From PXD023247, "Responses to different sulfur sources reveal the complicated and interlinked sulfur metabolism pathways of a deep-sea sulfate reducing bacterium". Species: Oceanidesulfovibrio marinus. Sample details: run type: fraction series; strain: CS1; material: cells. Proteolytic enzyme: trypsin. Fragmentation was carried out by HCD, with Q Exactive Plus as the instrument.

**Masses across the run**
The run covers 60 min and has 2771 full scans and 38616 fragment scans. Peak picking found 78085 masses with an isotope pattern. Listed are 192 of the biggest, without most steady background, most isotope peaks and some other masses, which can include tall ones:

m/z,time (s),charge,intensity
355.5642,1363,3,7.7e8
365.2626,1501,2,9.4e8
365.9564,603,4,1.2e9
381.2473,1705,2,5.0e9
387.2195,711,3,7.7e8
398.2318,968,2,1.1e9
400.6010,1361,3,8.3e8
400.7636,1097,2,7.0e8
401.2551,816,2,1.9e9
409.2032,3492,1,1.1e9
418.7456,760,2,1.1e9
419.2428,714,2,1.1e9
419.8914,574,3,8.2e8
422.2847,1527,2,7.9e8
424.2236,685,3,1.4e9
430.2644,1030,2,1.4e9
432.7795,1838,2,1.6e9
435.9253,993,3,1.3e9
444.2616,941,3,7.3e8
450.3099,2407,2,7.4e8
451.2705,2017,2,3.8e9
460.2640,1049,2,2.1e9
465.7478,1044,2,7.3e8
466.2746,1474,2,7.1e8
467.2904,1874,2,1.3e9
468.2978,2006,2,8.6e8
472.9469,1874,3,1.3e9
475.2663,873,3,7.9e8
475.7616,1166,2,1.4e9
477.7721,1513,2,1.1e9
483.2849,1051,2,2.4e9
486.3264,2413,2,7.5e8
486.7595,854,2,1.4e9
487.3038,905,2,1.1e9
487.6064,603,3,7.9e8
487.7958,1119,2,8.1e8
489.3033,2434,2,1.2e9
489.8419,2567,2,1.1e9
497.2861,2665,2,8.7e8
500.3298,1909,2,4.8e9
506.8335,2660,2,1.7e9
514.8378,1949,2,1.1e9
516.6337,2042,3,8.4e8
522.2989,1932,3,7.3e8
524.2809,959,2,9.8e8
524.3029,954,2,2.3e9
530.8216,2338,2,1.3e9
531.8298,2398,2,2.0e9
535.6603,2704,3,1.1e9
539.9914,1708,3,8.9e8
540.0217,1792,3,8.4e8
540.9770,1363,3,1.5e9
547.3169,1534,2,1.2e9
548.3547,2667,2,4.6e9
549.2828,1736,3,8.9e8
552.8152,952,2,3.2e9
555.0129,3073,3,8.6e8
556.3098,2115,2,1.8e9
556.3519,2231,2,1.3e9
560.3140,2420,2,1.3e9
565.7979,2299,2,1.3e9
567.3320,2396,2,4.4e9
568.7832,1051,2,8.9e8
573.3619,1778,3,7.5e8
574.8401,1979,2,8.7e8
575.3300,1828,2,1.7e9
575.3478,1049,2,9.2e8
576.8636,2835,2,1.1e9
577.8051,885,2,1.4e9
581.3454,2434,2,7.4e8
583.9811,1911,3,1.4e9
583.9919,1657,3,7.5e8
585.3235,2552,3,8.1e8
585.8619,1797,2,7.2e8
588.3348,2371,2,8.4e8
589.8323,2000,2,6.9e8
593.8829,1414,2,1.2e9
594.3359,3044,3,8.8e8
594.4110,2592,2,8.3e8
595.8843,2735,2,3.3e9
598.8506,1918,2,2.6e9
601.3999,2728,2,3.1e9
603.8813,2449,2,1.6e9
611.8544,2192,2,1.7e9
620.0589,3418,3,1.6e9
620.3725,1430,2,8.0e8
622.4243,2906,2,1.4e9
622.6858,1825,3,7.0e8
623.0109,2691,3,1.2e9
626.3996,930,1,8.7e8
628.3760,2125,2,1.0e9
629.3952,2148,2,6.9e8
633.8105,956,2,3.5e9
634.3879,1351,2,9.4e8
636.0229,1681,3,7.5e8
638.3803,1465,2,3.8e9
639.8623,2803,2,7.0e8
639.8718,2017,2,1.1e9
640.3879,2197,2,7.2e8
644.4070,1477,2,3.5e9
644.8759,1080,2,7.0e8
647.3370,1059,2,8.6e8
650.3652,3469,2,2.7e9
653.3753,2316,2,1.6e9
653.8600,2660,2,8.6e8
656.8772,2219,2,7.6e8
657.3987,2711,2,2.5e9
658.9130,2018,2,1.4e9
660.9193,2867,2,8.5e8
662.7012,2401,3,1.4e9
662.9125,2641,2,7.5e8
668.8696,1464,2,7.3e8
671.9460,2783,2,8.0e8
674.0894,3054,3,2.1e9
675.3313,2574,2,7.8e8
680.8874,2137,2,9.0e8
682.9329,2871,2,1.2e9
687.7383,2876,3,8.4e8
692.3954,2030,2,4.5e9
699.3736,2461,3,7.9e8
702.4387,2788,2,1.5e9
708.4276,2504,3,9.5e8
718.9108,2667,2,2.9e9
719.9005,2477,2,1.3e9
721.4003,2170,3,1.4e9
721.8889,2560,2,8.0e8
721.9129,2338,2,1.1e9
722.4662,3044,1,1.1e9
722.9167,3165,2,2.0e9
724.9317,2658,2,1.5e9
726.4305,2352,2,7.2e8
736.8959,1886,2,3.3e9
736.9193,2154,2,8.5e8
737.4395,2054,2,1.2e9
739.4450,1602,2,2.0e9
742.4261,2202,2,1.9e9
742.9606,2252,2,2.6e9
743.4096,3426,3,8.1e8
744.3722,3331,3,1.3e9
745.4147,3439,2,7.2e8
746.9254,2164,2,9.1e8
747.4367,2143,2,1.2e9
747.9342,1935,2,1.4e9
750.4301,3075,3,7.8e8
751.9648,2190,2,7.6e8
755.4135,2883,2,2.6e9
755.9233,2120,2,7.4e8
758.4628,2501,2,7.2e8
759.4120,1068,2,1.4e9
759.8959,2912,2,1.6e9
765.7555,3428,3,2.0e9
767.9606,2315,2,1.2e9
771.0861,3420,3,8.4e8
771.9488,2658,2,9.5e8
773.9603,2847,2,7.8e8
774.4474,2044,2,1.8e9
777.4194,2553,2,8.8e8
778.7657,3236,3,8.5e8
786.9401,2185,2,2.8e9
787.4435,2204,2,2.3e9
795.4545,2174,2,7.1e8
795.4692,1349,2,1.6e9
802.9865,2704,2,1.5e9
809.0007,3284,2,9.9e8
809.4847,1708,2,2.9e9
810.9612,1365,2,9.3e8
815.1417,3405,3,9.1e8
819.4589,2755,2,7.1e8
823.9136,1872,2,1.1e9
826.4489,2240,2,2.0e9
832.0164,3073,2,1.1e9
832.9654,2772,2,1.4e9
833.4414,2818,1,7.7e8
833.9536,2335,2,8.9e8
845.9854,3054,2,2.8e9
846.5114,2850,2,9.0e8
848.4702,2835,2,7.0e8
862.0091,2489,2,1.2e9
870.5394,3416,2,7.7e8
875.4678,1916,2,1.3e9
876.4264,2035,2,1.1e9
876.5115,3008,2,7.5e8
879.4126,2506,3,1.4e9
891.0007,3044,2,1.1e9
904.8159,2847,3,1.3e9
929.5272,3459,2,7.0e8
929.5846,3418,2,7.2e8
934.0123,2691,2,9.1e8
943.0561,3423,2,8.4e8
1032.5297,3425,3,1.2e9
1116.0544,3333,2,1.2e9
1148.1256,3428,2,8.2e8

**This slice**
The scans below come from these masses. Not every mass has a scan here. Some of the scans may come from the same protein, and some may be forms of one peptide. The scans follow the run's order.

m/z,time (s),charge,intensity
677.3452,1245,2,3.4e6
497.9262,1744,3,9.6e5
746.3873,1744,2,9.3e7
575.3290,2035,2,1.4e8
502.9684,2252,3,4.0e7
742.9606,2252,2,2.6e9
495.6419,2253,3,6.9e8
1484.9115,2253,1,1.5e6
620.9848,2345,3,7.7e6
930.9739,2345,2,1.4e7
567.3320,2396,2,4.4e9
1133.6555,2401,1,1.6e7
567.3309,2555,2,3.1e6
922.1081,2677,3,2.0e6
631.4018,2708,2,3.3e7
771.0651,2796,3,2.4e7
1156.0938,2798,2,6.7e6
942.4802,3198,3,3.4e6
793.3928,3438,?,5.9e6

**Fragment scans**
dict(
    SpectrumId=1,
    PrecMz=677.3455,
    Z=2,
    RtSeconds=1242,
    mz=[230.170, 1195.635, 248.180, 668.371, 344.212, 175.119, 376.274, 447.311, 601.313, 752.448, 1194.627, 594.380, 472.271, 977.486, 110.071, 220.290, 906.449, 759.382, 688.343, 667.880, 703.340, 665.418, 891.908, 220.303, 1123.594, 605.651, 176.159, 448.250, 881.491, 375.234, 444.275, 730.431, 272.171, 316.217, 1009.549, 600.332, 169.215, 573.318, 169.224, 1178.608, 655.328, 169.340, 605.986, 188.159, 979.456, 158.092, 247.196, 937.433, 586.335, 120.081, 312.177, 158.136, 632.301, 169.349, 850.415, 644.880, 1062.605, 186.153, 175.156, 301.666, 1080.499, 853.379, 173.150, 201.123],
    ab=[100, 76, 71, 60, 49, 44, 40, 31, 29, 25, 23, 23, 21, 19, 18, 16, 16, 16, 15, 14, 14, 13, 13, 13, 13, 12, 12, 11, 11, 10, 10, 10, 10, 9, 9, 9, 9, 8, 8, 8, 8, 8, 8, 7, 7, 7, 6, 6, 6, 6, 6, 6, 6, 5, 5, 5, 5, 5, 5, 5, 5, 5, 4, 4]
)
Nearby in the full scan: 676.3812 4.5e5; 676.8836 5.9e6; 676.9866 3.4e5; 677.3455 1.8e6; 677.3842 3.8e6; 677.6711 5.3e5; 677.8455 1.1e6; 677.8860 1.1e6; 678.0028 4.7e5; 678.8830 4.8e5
Marked peaks: y1 +R = 175.119, y3 +TV = 375.234, b1 +[+229.1629]-N = 344.212, b4 +C[+57.0215]GA = 632.301, b5 +A = 703.340, b6 +F = 850.415, b7 +E = 979.456, b8 +T = 1080.499, y1-NH3 = 158.092, a1 = 316.217, immonium F = 120.081, whole tag = 230.170
Best match: [+229.1629]-NC[+57.0215]GAAFETVR
Conf.: 0.99
Alternatives: none in contention
Source protein: Adenylyl-sulfate reductase subunit alpha (DQK91_00230, A0A6P1ZPA3)

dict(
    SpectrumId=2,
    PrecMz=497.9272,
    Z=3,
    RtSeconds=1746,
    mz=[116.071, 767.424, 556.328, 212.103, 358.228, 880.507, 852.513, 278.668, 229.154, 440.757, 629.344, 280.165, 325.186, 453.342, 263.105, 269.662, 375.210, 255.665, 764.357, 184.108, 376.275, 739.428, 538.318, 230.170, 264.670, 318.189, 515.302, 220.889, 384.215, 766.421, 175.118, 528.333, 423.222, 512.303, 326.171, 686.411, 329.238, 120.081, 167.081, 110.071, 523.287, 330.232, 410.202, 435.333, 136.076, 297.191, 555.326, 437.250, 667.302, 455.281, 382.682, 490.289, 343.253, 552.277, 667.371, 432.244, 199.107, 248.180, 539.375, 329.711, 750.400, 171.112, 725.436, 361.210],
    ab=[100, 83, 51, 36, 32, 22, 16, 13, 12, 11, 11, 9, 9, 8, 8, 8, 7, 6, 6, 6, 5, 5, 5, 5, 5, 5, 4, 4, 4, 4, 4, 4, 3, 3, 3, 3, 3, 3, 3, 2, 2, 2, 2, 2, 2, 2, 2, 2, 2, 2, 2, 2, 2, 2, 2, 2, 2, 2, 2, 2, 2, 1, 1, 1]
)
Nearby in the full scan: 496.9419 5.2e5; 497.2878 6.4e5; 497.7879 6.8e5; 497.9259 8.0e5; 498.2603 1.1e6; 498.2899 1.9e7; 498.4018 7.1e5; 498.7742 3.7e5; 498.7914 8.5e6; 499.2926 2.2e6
Marked peaks: y1 +R = 175.118, y3 +YV = 437.250, y4 +D = 552.277, y5 +D = 667.302, y6 +P = 764.357, y6(2+) = 382.682, b1 +[+229.1629]-I = 343.253, b3 +GD = 515.302, b4 +N = 629.344, immonium Y = 136.076, whole tag = 230.170
Best match: [+229.1629]-IGDNVPDDYVR
Conf.: 0.90
Alternatives: none in contention
Source protein: Adenylyl-sulfate reductase subunit alpha (DQK91_00230, A0A6P1ZPA3)

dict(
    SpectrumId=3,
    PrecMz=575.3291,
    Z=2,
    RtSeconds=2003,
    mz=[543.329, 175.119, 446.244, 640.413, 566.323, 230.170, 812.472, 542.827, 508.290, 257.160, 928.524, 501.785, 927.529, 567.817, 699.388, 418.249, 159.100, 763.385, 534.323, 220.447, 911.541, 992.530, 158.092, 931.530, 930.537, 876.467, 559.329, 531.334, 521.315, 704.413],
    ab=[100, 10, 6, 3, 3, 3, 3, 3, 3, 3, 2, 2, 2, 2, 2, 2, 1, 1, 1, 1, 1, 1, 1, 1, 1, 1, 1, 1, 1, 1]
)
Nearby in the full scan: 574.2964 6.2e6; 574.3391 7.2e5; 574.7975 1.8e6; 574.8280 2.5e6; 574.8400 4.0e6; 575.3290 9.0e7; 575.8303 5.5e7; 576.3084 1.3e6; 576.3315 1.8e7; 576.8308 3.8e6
Marked peaks: y1 +R = 175.119, y6 = 704.413, b2 +[+229.1629]-TD = 446.244, b3 +L = 559.329, b5 +M[+15.9949]G = 763.385, b6 +L = 876.467, y1-NH3 = 158.092, y2-NH3 = 257.160, y6-CH4SO = 640.413, b5-CH4SO = 699.388, b6-CH4SO = 812.472, b7-CH4SO = 911.541, a2 = 418.249, a3 = 531.334, parent-CH4SO(2+) = 543.329, parent-H2O(2+) = 566.323, whole tag = 230.170
Best match: [+229.1629]-TDLM[+15.9949]GLVR
Conf.: 0.99
Alternatives: none in contention
Source protein: Adenylyl-sulfate reductase subunit alpha (DQK91_00230, A0A6P1ZPA3)

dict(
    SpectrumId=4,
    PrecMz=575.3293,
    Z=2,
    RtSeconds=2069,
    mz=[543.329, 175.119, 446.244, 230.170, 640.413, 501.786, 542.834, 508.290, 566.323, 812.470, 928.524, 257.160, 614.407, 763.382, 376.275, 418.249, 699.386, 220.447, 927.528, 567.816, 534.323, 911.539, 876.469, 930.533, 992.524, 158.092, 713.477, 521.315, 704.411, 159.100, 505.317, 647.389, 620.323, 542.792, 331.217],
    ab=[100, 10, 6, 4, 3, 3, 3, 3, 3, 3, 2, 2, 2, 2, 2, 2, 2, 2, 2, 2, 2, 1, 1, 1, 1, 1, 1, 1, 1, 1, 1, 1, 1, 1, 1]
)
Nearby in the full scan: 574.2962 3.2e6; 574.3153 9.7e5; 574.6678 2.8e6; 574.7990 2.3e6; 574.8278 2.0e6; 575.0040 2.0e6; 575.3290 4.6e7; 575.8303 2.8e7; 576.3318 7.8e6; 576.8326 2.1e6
The same precursor as scan 3. Shared peaks include that scan's b2, b5, b6, y1 and y6.
Marked peaks: y1 +R = 175.119, y6 = 704.411, b1 +[+229.1629]-T = 331.217, b2 +D = 446.244, b5 +LM[+15.9949]G = 763.382, b6 +L = 876.469, y1-NH3 = 158.092, y2-NH3 = 257.160, y6-CH4SO = 640.413, b5-CH4SO = 699.386, b6-CH4SO = 812.470, b7-CH4SO = 911.539, a2 = 418.249, parent-CH4SO(2+) = 543.329, parent-H2O(2+) = 566.323, whole tag = 230.170
Best match: [+229.1629]-TDLM[+15.9949]GLVR
Conf.: 0.99
Alternatives: none in contention
Source protein: Adenylyl-sulfate reductase subunit alpha (DQK91_00230, A0A6P1ZPA3)

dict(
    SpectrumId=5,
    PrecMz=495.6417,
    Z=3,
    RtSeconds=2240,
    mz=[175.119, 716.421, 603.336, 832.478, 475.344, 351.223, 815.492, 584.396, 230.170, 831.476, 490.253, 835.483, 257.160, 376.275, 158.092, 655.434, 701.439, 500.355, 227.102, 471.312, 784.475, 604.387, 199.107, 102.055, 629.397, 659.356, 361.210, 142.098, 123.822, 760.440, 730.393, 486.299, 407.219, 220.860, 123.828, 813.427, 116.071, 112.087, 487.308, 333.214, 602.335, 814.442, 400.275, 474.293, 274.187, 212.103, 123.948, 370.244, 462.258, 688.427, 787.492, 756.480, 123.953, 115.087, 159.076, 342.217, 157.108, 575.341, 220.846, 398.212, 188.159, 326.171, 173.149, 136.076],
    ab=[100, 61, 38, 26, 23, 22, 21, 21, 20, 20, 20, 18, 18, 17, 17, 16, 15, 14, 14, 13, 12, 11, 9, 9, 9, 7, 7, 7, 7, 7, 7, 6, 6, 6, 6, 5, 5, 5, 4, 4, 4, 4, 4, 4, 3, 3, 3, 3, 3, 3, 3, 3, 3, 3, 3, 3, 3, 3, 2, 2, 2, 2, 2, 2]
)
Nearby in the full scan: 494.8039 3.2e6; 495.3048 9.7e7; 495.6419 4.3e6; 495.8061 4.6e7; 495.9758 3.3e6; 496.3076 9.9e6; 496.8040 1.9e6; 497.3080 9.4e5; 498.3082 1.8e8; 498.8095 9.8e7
Marked peaks: y1 +K[+229.1629] = 376.275, y2 +V = 475.344, y3 +E = 604.387, y4 +P = 701.439, y4(2+) = 351.223, b2 +[+229.1629]-GL = 400.275, b3 +A = 471.312, b4 +L = 584.396, b5 +A = 655.434, b6 +E = 784.475, y4-H2O(2+) = 342.217, a6 = 756.480, int(PEV) = 326.171, immonium E = 102.055, whole tag = 230.170
Best match: [+229.1629]-GLALAEPEVK[+229.1629]
Conf.: 0.99
Alternatives: none in contention
Source protein: Adenylyl-sulfate reductase subunit alpha (DQK91_00230, A0A6P1ZPA3)

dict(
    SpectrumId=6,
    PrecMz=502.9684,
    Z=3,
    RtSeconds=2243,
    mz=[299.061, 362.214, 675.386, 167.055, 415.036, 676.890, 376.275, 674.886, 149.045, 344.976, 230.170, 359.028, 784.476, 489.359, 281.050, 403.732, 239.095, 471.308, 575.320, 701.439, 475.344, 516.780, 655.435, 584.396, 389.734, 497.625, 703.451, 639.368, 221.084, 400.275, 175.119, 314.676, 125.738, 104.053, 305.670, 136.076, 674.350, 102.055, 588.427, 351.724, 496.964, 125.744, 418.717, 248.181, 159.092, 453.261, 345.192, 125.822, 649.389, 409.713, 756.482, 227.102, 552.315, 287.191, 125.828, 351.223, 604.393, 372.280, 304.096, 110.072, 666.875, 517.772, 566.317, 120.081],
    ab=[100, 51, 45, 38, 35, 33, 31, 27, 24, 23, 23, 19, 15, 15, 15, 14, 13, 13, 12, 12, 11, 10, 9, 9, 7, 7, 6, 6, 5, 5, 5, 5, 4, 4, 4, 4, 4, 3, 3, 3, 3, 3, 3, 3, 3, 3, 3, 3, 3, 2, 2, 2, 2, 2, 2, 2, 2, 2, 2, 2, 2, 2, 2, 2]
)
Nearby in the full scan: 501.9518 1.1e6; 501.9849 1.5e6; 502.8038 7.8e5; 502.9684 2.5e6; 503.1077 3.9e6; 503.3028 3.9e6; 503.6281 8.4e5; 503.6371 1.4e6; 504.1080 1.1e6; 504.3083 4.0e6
Marked peaks: y1 +K[+229.1629] = 376.275, y2 +V = 475.344, y4 +PE = 701.439, y4(2+) = 351.223, b1 +[+229.1629]-G = 287.191, b2 +L = 400.275, b3 +A = 471.308, b4 +L = 584.396, b5 +A = 655.435, a2 = 372.280, parent-H2O(3+) = 496.964, immonium E = 102.055, whole tag = 230.170
Best match: [+229.1629]-GLALAEPEVK[+229.1629], carrying a sodium ion in place of a proton (+21.982 Da) at an undetermined site
Conf.: 0.40
Alternatives: none in contention
Source protein: Adenylyl-sulfate reductase subunit alpha (DQK91_00230, A0A6P1ZPA3), if the peptide is right

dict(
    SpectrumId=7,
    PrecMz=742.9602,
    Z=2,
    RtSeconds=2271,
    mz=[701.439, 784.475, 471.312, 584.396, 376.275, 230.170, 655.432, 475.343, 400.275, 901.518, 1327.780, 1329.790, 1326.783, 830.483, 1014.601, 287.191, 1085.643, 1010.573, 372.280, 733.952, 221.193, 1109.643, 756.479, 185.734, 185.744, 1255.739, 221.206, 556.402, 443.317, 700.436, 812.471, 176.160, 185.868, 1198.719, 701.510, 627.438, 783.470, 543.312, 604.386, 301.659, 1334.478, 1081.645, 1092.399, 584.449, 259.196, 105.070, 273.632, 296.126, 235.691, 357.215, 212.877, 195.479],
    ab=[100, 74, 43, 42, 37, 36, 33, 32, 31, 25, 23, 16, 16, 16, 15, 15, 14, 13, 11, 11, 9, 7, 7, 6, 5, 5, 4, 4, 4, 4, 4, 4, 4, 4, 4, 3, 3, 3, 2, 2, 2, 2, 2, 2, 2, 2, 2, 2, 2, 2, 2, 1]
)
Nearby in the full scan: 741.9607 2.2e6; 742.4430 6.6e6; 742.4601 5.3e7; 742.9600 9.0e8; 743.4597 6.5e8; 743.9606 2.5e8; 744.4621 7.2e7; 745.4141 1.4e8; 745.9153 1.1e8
The same neutral mass as scan 5, at another charge. The peaks in common include that scan's b3, b4, b5, b6, y1, y2, y3 and y4.
Marked peaks: y1 +K[+229.1629] = 376.275, y2 +V = 475.343, y3 +E = 604.386, y4 +P = 701.439, y5 +E = 830.483, y6 +A = 901.518, y7 +L = 1014.601, y8 +A = 1085.643, y9 +L = 1198.719, b1 +[+229.1629]-G = 287.191, b2 +L = 400.275, b3 +A = 471.312, b4 +L = 584.396, b5 +A = 655.432, b6 +E = 784.475, b8 +PE = 1010.573, b9 +V = 1109.643, y5-H2O = 812.471, a1 = 259.196, a2 = 372.280, a3 = 443.317, a4 = 556.402, a5 = 627.438, a6 = 756.479, a9 = 1081.645, parent-H2O(2+) = 733.952, whole tag = 230.170
Best match: [+229.1629]-GLALAEPEVK[+229.1629]
Conf.: 0.99
Alternatives: none in contention
Source protein: Adenylyl-sulfate reductase subunit alpha (DQK91_00230, A0A6P1ZPA3)

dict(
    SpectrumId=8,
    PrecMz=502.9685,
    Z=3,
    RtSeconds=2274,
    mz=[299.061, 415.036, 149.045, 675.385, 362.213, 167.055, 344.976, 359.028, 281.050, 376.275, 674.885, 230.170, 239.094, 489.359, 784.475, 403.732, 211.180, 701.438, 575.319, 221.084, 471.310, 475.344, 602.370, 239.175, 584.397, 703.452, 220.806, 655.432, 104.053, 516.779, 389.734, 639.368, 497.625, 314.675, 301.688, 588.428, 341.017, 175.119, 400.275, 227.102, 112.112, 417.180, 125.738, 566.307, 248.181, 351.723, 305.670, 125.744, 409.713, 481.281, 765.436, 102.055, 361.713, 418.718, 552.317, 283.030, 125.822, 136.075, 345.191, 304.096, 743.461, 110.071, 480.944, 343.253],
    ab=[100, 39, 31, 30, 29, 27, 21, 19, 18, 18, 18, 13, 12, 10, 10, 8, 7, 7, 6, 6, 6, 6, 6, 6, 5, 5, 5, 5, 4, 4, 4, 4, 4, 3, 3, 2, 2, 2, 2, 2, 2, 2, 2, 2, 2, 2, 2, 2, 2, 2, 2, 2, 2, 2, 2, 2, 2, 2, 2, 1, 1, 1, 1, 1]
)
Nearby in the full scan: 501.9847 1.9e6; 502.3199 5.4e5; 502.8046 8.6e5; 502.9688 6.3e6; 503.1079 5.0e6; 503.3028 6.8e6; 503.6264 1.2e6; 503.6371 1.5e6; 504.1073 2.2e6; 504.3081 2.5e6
Marked peaks: y1 +K[+229.1629] = 376.275, y2 +V = 475.344, y4 +PE = 701.438, b2 +[+229.1629]-GL = 400.275, b3 +A = 471.310, b4 +L = 584.397, b5 +A = 655.432, immonium E = 102.055, whole tag = 230.170
Best match: [+229.1629]-GLALAEPEVK[+229.1629] with a sodium ion in place of a proton (+21.982 Da) (unlocalised)
Conf.: 0.40
Alternatives: none in contention
Source protein: Adenylyl-sulfate reductase subunit alpha (DQK91_00230, A0A6P1ZPA3), if the peptide is right

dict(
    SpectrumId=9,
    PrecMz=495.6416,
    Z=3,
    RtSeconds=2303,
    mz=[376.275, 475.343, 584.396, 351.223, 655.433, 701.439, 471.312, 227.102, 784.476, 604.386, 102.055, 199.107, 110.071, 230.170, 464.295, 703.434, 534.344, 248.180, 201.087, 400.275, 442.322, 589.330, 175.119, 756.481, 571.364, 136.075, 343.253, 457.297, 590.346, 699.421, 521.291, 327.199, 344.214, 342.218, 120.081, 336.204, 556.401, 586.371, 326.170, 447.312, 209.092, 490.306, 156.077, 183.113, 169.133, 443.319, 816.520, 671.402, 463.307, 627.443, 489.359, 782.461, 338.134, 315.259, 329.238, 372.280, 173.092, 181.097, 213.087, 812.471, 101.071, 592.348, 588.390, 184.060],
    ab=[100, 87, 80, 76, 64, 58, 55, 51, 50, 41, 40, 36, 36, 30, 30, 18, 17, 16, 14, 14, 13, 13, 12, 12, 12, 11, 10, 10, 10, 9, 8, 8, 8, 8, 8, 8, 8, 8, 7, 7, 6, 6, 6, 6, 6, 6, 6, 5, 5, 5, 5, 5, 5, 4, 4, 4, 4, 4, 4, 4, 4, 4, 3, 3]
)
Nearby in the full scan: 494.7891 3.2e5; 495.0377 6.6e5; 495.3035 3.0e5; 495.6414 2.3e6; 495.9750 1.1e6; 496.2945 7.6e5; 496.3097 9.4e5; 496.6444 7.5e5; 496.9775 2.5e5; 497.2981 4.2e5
Same precursor as scan 5. Recurring here: that scan's b4, b5, b6, y1, y2, y3, y4 and y4(2+).
Marked peaks: y1 +K[+229.1629] = 376.275, y2 +V = 475.343, y3 +E = 604.386, y4 +P = 701.439, y4(2+) = 351.223, b2 +[+229.1629]-GL = 400.275, b3 +A = 471.312, b4 +L = 584.396, b5 +A = 655.433, b6 +E = 784.476, y3-H2O = 586.371, y4-H2O(2+) = 342.218, y5-H2O = 812.471, a2 = 372.280, a3 = 443.319, a4 = 556.401, a5 = 627.443, a6 = 756.481, int(AE-CO) = 173.092, int(EP-CO) = 199.107, int(AE) = 201.087, int(EP-H2O) = 209.092, int(EP) = 227.102, int(PEV) = 326.170, immonium E = 102.055, whole tag = 230.170
Best match: [+229.1629]-GLALAEPEVK[+229.1629]
Conf.: 0.99
Alternatives: none in contention
Source protein: Adenylyl-sulfate reductase subunit alpha (DQK91_00230, A0A6P1ZPA3)
Further peaks fit a co-eluting peptide: [+229.1629]-AFAALIHSAK[+229.1629] (3+), giving y2 = 447.312, y3 = 534.344, b4 = 590.346, y4 = 671.402, b5 = 703.434, b6 = 816.520

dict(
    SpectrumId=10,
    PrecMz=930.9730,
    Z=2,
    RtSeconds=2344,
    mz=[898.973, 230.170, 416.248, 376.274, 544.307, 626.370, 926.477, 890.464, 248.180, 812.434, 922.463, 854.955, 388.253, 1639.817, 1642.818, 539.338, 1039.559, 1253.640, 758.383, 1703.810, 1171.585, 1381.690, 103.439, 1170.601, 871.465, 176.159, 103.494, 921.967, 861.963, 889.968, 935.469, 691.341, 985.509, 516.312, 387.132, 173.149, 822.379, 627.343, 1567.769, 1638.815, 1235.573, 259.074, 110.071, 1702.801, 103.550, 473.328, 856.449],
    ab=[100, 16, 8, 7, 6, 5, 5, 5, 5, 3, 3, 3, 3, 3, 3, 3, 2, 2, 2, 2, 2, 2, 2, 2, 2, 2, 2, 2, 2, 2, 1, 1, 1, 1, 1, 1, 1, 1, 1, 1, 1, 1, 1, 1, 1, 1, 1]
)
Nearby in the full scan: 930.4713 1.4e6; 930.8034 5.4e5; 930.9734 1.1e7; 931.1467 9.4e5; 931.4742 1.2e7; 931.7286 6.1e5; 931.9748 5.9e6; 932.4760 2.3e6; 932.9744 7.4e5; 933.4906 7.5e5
Marked peaks: y1 +K[+229.1629] = 376.274, y2 +Y = 539.338, y3 +S = 626.370, y5 +GE = 812.434, y6 +N = 926.477, y7 +I = 1039.559, y8 +M = 1170.601, b1 +[+229.1629]-W = 416.248, b2 +Q = 544.307, b3 +M[+15.9949] = 691.341, b4 +M = 822.379, b5 +I = 935.469, b8 +NGE = 1235.573, y9-CH4SO = 1253.640, y10-CH4SO = 1381.690, b3-CH4SO = 627.343, b4-CH4SO = 758.383, b5-CH4SO = 871.465, b6-CH4SO = 985.509, a1 = 388.253, a2 = 516.312, parent-CH4SO(2+) = 898.973, parent-H2O(2+) = 921.967, parent-NH3(2+) = 922.463, whole tag = 230.170
Best match: [+229.1629]-WQM[+15.9949]MINGESYK[+229.1629]
Conf.: 0.99
Alternatives: none in contention
Source protein: Adenylyl-sulfate reductase subunit alpha (DQK91_00230, A0A6P1ZPA3)

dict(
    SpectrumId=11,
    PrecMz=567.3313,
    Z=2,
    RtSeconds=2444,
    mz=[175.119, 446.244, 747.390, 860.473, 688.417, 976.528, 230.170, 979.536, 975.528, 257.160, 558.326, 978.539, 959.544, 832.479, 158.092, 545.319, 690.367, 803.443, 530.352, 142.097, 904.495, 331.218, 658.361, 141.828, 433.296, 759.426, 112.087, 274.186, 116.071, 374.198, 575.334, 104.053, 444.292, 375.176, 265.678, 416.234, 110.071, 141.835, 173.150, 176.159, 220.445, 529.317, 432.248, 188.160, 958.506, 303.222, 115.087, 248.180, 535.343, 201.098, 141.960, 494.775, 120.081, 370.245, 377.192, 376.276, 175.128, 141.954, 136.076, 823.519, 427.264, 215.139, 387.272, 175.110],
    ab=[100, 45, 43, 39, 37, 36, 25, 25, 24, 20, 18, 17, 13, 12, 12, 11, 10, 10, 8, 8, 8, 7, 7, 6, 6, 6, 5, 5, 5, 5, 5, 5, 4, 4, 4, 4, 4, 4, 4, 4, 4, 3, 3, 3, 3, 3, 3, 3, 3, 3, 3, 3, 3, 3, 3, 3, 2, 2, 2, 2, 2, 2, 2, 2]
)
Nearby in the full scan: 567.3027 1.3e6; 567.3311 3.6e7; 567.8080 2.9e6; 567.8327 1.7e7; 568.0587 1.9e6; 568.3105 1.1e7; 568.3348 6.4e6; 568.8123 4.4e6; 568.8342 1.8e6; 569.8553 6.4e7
Relative to scan 3, this peptide measures about 16.00 Da lighter. The peaks in common include scan 3's b2 and y1. Moved by the same mass: scan 3's b5 to 747.390, b6 to 860.473, y6 to 688.417.
Marked peaks: y1 +R = 175.119, y2 +V = 274.186, y3 +L = 387.272, y4 +G = 444.292, y5 +M = 575.334, y6 +L = 688.417, y7 +D = 803.443, b1 +[+229.1629]-T = 331.218, b2 +D = 446.244, b4 +LM = 690.367, b5 +G = 747.390, b6 +L = 860.473, b7 +V = 959.544, y1-NH3 = 158.092, y2-NH3 = 257.160, y3-NH3 = 370.245, y4-NH3 = 427.264, a1 = 303.222, a6 = 832.479, parent-H2O(2+) = 558.326, immonium M = 104.053, immonium R-NH3 = 112.087, whole tag = 230.170
Best match: [+229.1629]-TDLMGLVR
Conf.: 0.99
Alternatives: none in contention
Source protein: Adenylyl-sulfate reductase subunit alpha (DQK91_00230, A0A6P1ZPA3)

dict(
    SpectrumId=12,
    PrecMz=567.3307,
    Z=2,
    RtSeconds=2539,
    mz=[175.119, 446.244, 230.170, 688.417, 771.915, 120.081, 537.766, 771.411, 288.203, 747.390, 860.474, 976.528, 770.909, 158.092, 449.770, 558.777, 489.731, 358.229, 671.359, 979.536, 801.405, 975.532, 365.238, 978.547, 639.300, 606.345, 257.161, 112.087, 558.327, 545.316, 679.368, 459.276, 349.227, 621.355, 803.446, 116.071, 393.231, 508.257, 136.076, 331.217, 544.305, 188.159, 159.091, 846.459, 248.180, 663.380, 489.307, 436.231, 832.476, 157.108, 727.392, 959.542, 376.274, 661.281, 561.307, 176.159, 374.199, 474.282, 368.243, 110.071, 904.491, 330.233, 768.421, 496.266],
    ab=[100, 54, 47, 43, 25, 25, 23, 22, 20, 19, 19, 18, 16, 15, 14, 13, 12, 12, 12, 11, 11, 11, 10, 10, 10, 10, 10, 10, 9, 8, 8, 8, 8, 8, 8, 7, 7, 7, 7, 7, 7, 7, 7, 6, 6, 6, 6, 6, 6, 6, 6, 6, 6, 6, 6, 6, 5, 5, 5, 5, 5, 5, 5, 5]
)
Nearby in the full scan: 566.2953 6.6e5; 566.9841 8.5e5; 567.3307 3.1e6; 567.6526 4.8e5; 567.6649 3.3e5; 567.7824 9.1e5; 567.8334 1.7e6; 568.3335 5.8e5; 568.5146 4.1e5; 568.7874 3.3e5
The same precursor as scan 11, but 2 min later. Recurring here: scan 11's b1, b2, b5, b6, b7, y1, y6 and y7.
Marked peaks: y1 +R = 175.119, y6 = 688.417, y7 +D = 803.446, b1 +[+229.1629]-T = 331.217, b2 +D = 446.244, b5 +LMG = 747.390, b6 +L = 860.474, b7 +V = 959.542, y1-H2O = 157.108, y1-NH3 = 158.092, y2-NH3 = 257.161, a6 = 832.476, parent-H2O(2+) = 558.327, immonium R-NH3 = 112.087, whole tag = 230.170
Best match: [+229.1629]-TDLMGLVR
Conf.: 0.99
Alternatives: none in contention
Source protein: Adenylyl-sulfate reductase subunit alpha (DQK91_00230, A0A6P1ZPA3)

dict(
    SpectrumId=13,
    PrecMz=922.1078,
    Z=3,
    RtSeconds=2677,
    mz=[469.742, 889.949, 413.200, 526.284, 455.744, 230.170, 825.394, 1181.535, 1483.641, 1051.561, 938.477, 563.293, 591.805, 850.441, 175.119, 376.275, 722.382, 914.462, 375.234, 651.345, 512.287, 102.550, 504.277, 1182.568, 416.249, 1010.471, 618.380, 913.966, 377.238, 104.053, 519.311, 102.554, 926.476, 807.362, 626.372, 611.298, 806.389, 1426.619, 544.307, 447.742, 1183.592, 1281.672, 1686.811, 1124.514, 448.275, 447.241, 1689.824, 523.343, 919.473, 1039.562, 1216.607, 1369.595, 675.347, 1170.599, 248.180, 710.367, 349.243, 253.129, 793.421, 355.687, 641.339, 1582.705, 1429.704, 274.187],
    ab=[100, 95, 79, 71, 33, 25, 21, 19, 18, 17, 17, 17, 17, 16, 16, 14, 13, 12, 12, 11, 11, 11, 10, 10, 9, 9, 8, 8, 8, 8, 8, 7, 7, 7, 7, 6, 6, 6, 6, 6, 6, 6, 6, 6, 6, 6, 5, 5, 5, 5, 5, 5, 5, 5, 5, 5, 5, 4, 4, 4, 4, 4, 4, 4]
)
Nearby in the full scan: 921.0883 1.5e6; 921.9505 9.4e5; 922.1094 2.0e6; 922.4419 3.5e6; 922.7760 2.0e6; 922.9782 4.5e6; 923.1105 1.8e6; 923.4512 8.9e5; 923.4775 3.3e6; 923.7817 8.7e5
Marked peaks: y1 +R = 175.119, y2 +V = 274.187, y3 +T = 375.234, y4 +E = 504.277, y5 +F = 651.345, y6 +A = 722.382, y7 +A = 793.421, y8 +G = 850.441, y9 +C[+57.0215] = 1010.471, y10 +N = 1124.514, y11 +G = 1181.535, y13 +GM = 1369.595, y14 +G = 1426.619, y15 +G = 1483.641, y16 +V = 1582.705, b3 +[+229.1629]-EHD = 611.298, b4 +V = 710.367, b4(2+) = 355.687, b5 +D = 825.394, b5(2+) = 413.200, b6 +I = 938.477, b6(2+) = 469.742, b7 +L = 1051.561, b7(2+) = 526.284, b8(2+) +M = 591.805, b9 +V = 1281.672, b9(2+) = 641.339, immonium M = 104.053, whole tag = 230.170
Best match: [+229.1629]-EHDVDILMVGGGMGNC[+57.0215]GAAFETVR
Conf.: 0.99
Alternatives: none in contention
Source protein: Adenylyl-sulfate reductase subunit alpha (DQK91_00230, A0A6P1ZPA3)
Further peaks fit a co-eluting peptide: [+229.1629]-WQMMINGESYK[+229.1629] (2+), giving y1 = 376.275, b2 = 544.307, y3 = 626.372, b3 = 675.347, b4 = 806.389, b5 = 919.473, y6 = 926.476, y7 = 1039.562, y8 = 1170.599, y10 = 1429.704

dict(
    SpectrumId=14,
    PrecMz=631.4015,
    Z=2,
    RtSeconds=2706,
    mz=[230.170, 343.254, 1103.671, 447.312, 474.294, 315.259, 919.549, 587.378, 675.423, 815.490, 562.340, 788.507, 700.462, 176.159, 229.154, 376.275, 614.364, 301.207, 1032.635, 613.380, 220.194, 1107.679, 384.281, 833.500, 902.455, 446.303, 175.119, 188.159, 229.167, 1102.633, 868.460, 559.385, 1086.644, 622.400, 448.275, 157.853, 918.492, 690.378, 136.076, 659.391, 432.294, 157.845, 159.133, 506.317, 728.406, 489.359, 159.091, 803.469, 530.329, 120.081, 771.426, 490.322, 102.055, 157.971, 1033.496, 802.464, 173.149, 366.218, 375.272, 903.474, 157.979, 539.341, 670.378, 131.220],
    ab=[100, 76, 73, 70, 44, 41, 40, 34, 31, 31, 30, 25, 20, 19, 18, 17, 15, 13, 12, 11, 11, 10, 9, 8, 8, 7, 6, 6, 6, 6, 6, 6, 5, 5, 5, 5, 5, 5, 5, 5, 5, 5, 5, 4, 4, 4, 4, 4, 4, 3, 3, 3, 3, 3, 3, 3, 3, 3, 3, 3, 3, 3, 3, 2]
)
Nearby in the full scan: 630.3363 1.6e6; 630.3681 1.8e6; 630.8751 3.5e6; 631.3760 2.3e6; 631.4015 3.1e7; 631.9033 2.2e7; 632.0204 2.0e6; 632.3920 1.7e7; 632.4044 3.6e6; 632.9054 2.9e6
Marked peaks: y2 +K[+229.1629]A = 447.312, y3 +D = 562.340, y4 +L = 675.423, y5 +L = 788.507, y6 +M = 919.549, b1 +[+229.1629]-I = 343.254, b2 +M = 474.294, b3 +L = 587.378, b4 +L = 700.462, b5 +D = 815.490, a1 = 315.259, a2 = 446.303, a3 = 559.385, parent-H2O(2+) = 622.400, whole tag = 230.170
Best match: [+229.1629]-IMLLDK[+229.1629]A
Conf.: 0.95
Alternatives: none in contention
Source protein: Adenylyl-sulfate reductase subunit alpha (DQK91_00230, A0A6P1ZPA3)

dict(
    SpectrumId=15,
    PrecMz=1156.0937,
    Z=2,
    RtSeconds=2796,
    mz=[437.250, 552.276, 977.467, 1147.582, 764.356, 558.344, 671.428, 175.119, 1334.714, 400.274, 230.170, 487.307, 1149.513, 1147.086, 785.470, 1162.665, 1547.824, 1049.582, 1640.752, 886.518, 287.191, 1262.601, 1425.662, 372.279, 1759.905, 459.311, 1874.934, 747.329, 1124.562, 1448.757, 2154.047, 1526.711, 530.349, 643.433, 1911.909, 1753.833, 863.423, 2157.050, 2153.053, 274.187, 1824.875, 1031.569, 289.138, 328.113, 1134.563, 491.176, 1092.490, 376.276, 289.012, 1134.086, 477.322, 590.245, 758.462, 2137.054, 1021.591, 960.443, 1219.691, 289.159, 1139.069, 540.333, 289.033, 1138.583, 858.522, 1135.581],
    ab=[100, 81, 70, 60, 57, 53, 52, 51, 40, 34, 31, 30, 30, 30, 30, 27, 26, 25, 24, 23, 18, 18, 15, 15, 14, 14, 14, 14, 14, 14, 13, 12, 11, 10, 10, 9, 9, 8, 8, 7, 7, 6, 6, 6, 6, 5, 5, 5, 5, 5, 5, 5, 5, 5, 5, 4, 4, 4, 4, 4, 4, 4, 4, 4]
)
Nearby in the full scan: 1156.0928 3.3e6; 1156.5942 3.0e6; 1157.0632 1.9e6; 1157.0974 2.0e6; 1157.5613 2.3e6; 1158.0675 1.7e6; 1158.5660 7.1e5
Relative to scan 2, the neutral mass is about 819.41 Da heavier. Recurring here: that scan's y1, y3, y4 and y6. Shifted by that mass: that scan's b1 to 1162.665 (b9 here), b3 to 1334.714 (b11 here), b4 to 1448.757 (b12 here).
Marked peaks: y1 +R = 175.119, y2 +V = 274.187, y3 +Y = 437.250, y4 +D = 552.276, y6 +PD = 764.356, y7 +V = 863.423, y8 +N = 977.467, y9 +D = 1092.490, y10 +G = 1149.513, y11 +I = 1262.601, y12 +Y = 1425.662, y13 +T = 1526.711, y14 +N = 1640.752, y15 +I = 1753.833, y16 +A = 1824.875, y17 +S = 1911.909, b1 +[+229.1629]-G = 287.191, b2 +L = 400.274, b3 +S = 487.307, b4 +A = 558.344, b5 +I = 671.428, b6 +N = 785.470, b7 +T = 886.518, b8 +Y = 1049.582, b9 +I = 1162.665, b10 +G = 1219.691, b11 +D = 1334.714, b12 +N = 1448.757, b13 +V = 1547.824, b15 +PD = 1759.905, b16 +D = 1874.934, b18 +YV = 2137.054, y6-NH3 = 747.329, y8-NH3 = 960.443, b4-H2O = 540.333, b8-H2O = 1031.569, a2 = 372.279, a3 = 459.311, a4 = 530.349, a5 = 643.433, a7 = 858.522, a8 = 1021.591, parent-H2O(2+) = 1147.086, parent-NH3(2+) = 1147.582, int(PDD) = 328.113, int(PDDY) = 491.176, int(PDDYV) = 590.245, whole tag = 230.170
Best match: [+229.1629]-GLSAINTYIGDNVPDDYVR
Conf.: 0.99
Alternatives: none in contention
Source protein: Adenylyl-sulfate reductase subunit alpha (DQK91_00230, A0A6P1ZPA3)

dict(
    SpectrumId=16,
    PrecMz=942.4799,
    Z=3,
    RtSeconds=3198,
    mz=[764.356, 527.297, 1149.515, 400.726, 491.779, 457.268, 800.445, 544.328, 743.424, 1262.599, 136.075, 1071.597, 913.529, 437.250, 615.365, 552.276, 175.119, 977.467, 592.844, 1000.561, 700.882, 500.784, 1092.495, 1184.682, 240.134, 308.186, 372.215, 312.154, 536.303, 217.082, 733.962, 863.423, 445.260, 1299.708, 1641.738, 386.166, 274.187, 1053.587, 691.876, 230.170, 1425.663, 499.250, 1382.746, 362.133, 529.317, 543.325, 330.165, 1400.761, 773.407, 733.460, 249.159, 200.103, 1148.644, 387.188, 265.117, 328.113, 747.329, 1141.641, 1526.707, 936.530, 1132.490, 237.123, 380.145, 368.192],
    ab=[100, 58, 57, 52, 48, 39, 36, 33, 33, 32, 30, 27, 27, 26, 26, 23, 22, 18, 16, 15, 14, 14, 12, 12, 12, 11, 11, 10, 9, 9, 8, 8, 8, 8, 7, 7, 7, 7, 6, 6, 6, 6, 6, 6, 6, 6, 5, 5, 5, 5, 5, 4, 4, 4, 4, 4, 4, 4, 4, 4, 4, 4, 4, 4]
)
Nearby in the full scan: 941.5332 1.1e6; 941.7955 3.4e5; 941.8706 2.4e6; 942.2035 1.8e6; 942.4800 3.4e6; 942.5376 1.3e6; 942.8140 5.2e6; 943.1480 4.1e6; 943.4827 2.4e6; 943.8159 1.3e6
Compared with scan 15, this peptide measures about 514.25 Da heavier. Shared peaks include scan 15's y6, y7, y8, y9, y10, y11, y12 and y13. Shifted by that mass: scan 15's b6 to 1299.708 (b12 here), b7 to 1400.761 (b13 here).
Marked peaks: y1 +R = 175.119, y2 +V = 274.187, y3 +Y = 437.250, y4 +D = 552.276, y6 +PD = 764.356, y7 +V = 863.423, y8 +N = 977.467, y9 +D = 1092.495, y10 +G = 1149.515, y11 +I = 1262.599, y12 +Y = 1425.663, y13 +T = 1526.707, y14 +N[+0.9840] = 1641.738, b3 +[+229.1629]-SGA = 445.260, b4 +V = 544.328, b5 +A = 615.365, b6 +Q = 743.424, b7 +G = 800.445, b8 +L = 913.529, b9 +S = 1000.561, b10 +A = 1071.597, b11 +I = 1184.682, b12 +N[+0.9840] = 1299.708, b13 +T = 1400.761, y6-NH3 = 747.329, y10-NH3 = 1132.490, b10-H2O = 1053.587, b13-H2O = 1382.746, int(AQ) = 200.103, int(N[+0.9840]T) = 217.082, int(TY-CO) = 237.123, int(TY) = 265.117, int(VPD) = 312.154, int(PDD) = 328.113, int(IN[+0.9840]T) = 330.165, int(N[+0.9840]TY-H2O) = 362.133, int(N[+0.9840]TY) = 380.145, int(GDNV) = 386.166, int(SAIN[+0.9840]) = 387.188, immonium Y = 136.075, whole tag = 230.170
Best match: [+229.1629]-SGAVAQGLSAIN[+0.9840]TYIGDNVPDDYVR
Conf.: 0.99
Alternatives: none in contention
Source protein: Adenylyl-sulfate reductase subunit alpha (DQK91_00230, A0A6P1ZPA3)

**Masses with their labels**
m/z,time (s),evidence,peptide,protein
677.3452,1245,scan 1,[+229.1629]-NC[+57.0215]GAAFETVR,Adenylyl-sulfate reductase subunit alpha (A0A6P1ZPA3)
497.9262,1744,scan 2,[+229.1629]-IGDNVPDDYVR,Adenylyl-sulfate reductase subunit alpha (A0A6P1ZPA3)
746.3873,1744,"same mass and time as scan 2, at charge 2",[+229.1629]-IGDNVPDDYVR,Adenylyl-sulfate reductase subunit alpha (A0A6P1ZPA3)
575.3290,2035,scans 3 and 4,[+229.1629]-TDLM[+15.9949]GLVR,Adenylyl-sulfate reductase subunit alpha (A0A6P1ZPA3)
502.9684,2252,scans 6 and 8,[+229.1629]-GLALAEPEVK[+229.1629] with a sodium ion in place of a proton (+21.982 Da) (unlocalised) (only a guess),"Adenylyl-sulfate reductase subunit alpha (A0A6P1ZPA3), if the peptide is right"
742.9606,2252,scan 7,[+229.1629]-GLALAEPEVK[+229.1629],Adenylyl-sulfate reductase subunit alpha (A0A6P1ZPA3)
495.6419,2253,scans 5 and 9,[+229.1629]-GLALAEPEVK[+229.1629],Adenylyl-sulfate reductase subunit alpha (A0A6P1ZPA3)
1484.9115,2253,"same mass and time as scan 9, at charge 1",[+229.1629]-GLALAEPEVK[+229.1629],Adenylyl-sulfate reductase subunit alpha (A0A6P1ZPA3)
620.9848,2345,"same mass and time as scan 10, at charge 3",[+229.1629]-WQM[+15.9949]MINGESYK[+229.1629],Adenylyl-sulfate reductase subunit alpha (A0A6P1ZPA3)
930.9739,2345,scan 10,[+229.1629]-WQM[+15.9949]MINGESYK[+229.1629],Adenylyl-sulfate reductase subunit alpha (A0A6P1ZPA3)
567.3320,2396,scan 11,[+229.1629]-TDLMGLVR,Adenylyl-sulfate reductase subunit alpha (A0A6P1ZPA3)
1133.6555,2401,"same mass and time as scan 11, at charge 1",[+229.1629]-TDLMGLVR,Adenylyl-sulfate reductase subunit alpha (A0A6P1ZPA3)
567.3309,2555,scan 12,[+229.1629]-TDLMGLVR,Adenylyl-sulfate reductase subunit alpha (A0A6P1ZPA3)
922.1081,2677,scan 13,[+229.1629]-EHDVDILMVGGGMGNC[+57.0215]GAAFETVR,Adenylyl-sulfate reductase subunit alpha (A0A6P1ZPA3)
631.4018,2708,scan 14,[+229.1629]-IMLLDK[+229.1629]A,Adenylyl-sulfate reductase subunit alpha (A0A6P1ZPA3)
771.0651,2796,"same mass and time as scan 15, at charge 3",[+229.1629]-GLSAINTYIGDNVPDDYVR,Adenylyl-sulfate reductase subunit alpha (A0A6P1ZPA3)
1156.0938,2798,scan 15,[+229.1629]-GLSAINTYIGDNVPDDYVR,Adenylyl-sulfate reductase subunit alpha (A0A6P1ZPA3)
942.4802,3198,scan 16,[+229.1629]-SGAVAQGLSAIN[+0.9840]TYIGDNVPDDYVR,Adenylyl-sulfate reductase subunit alpha (A0A6P1ZPA3)
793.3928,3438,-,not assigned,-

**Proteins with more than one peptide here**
- Scans 1, 2, 3, 4, 5, 7, 9, 10, 11, 12, 13, 14, 15 and 16: 9 peptides of Adenylyl-sulfate reductase subunit alpha (DQK91_00230, A0A6P1ZPA3). These scans cover residues 12-45, 56-62, 67-91, 95-102 and 161-171 of its 664 residues. Scans 6 and 8 may belong here too.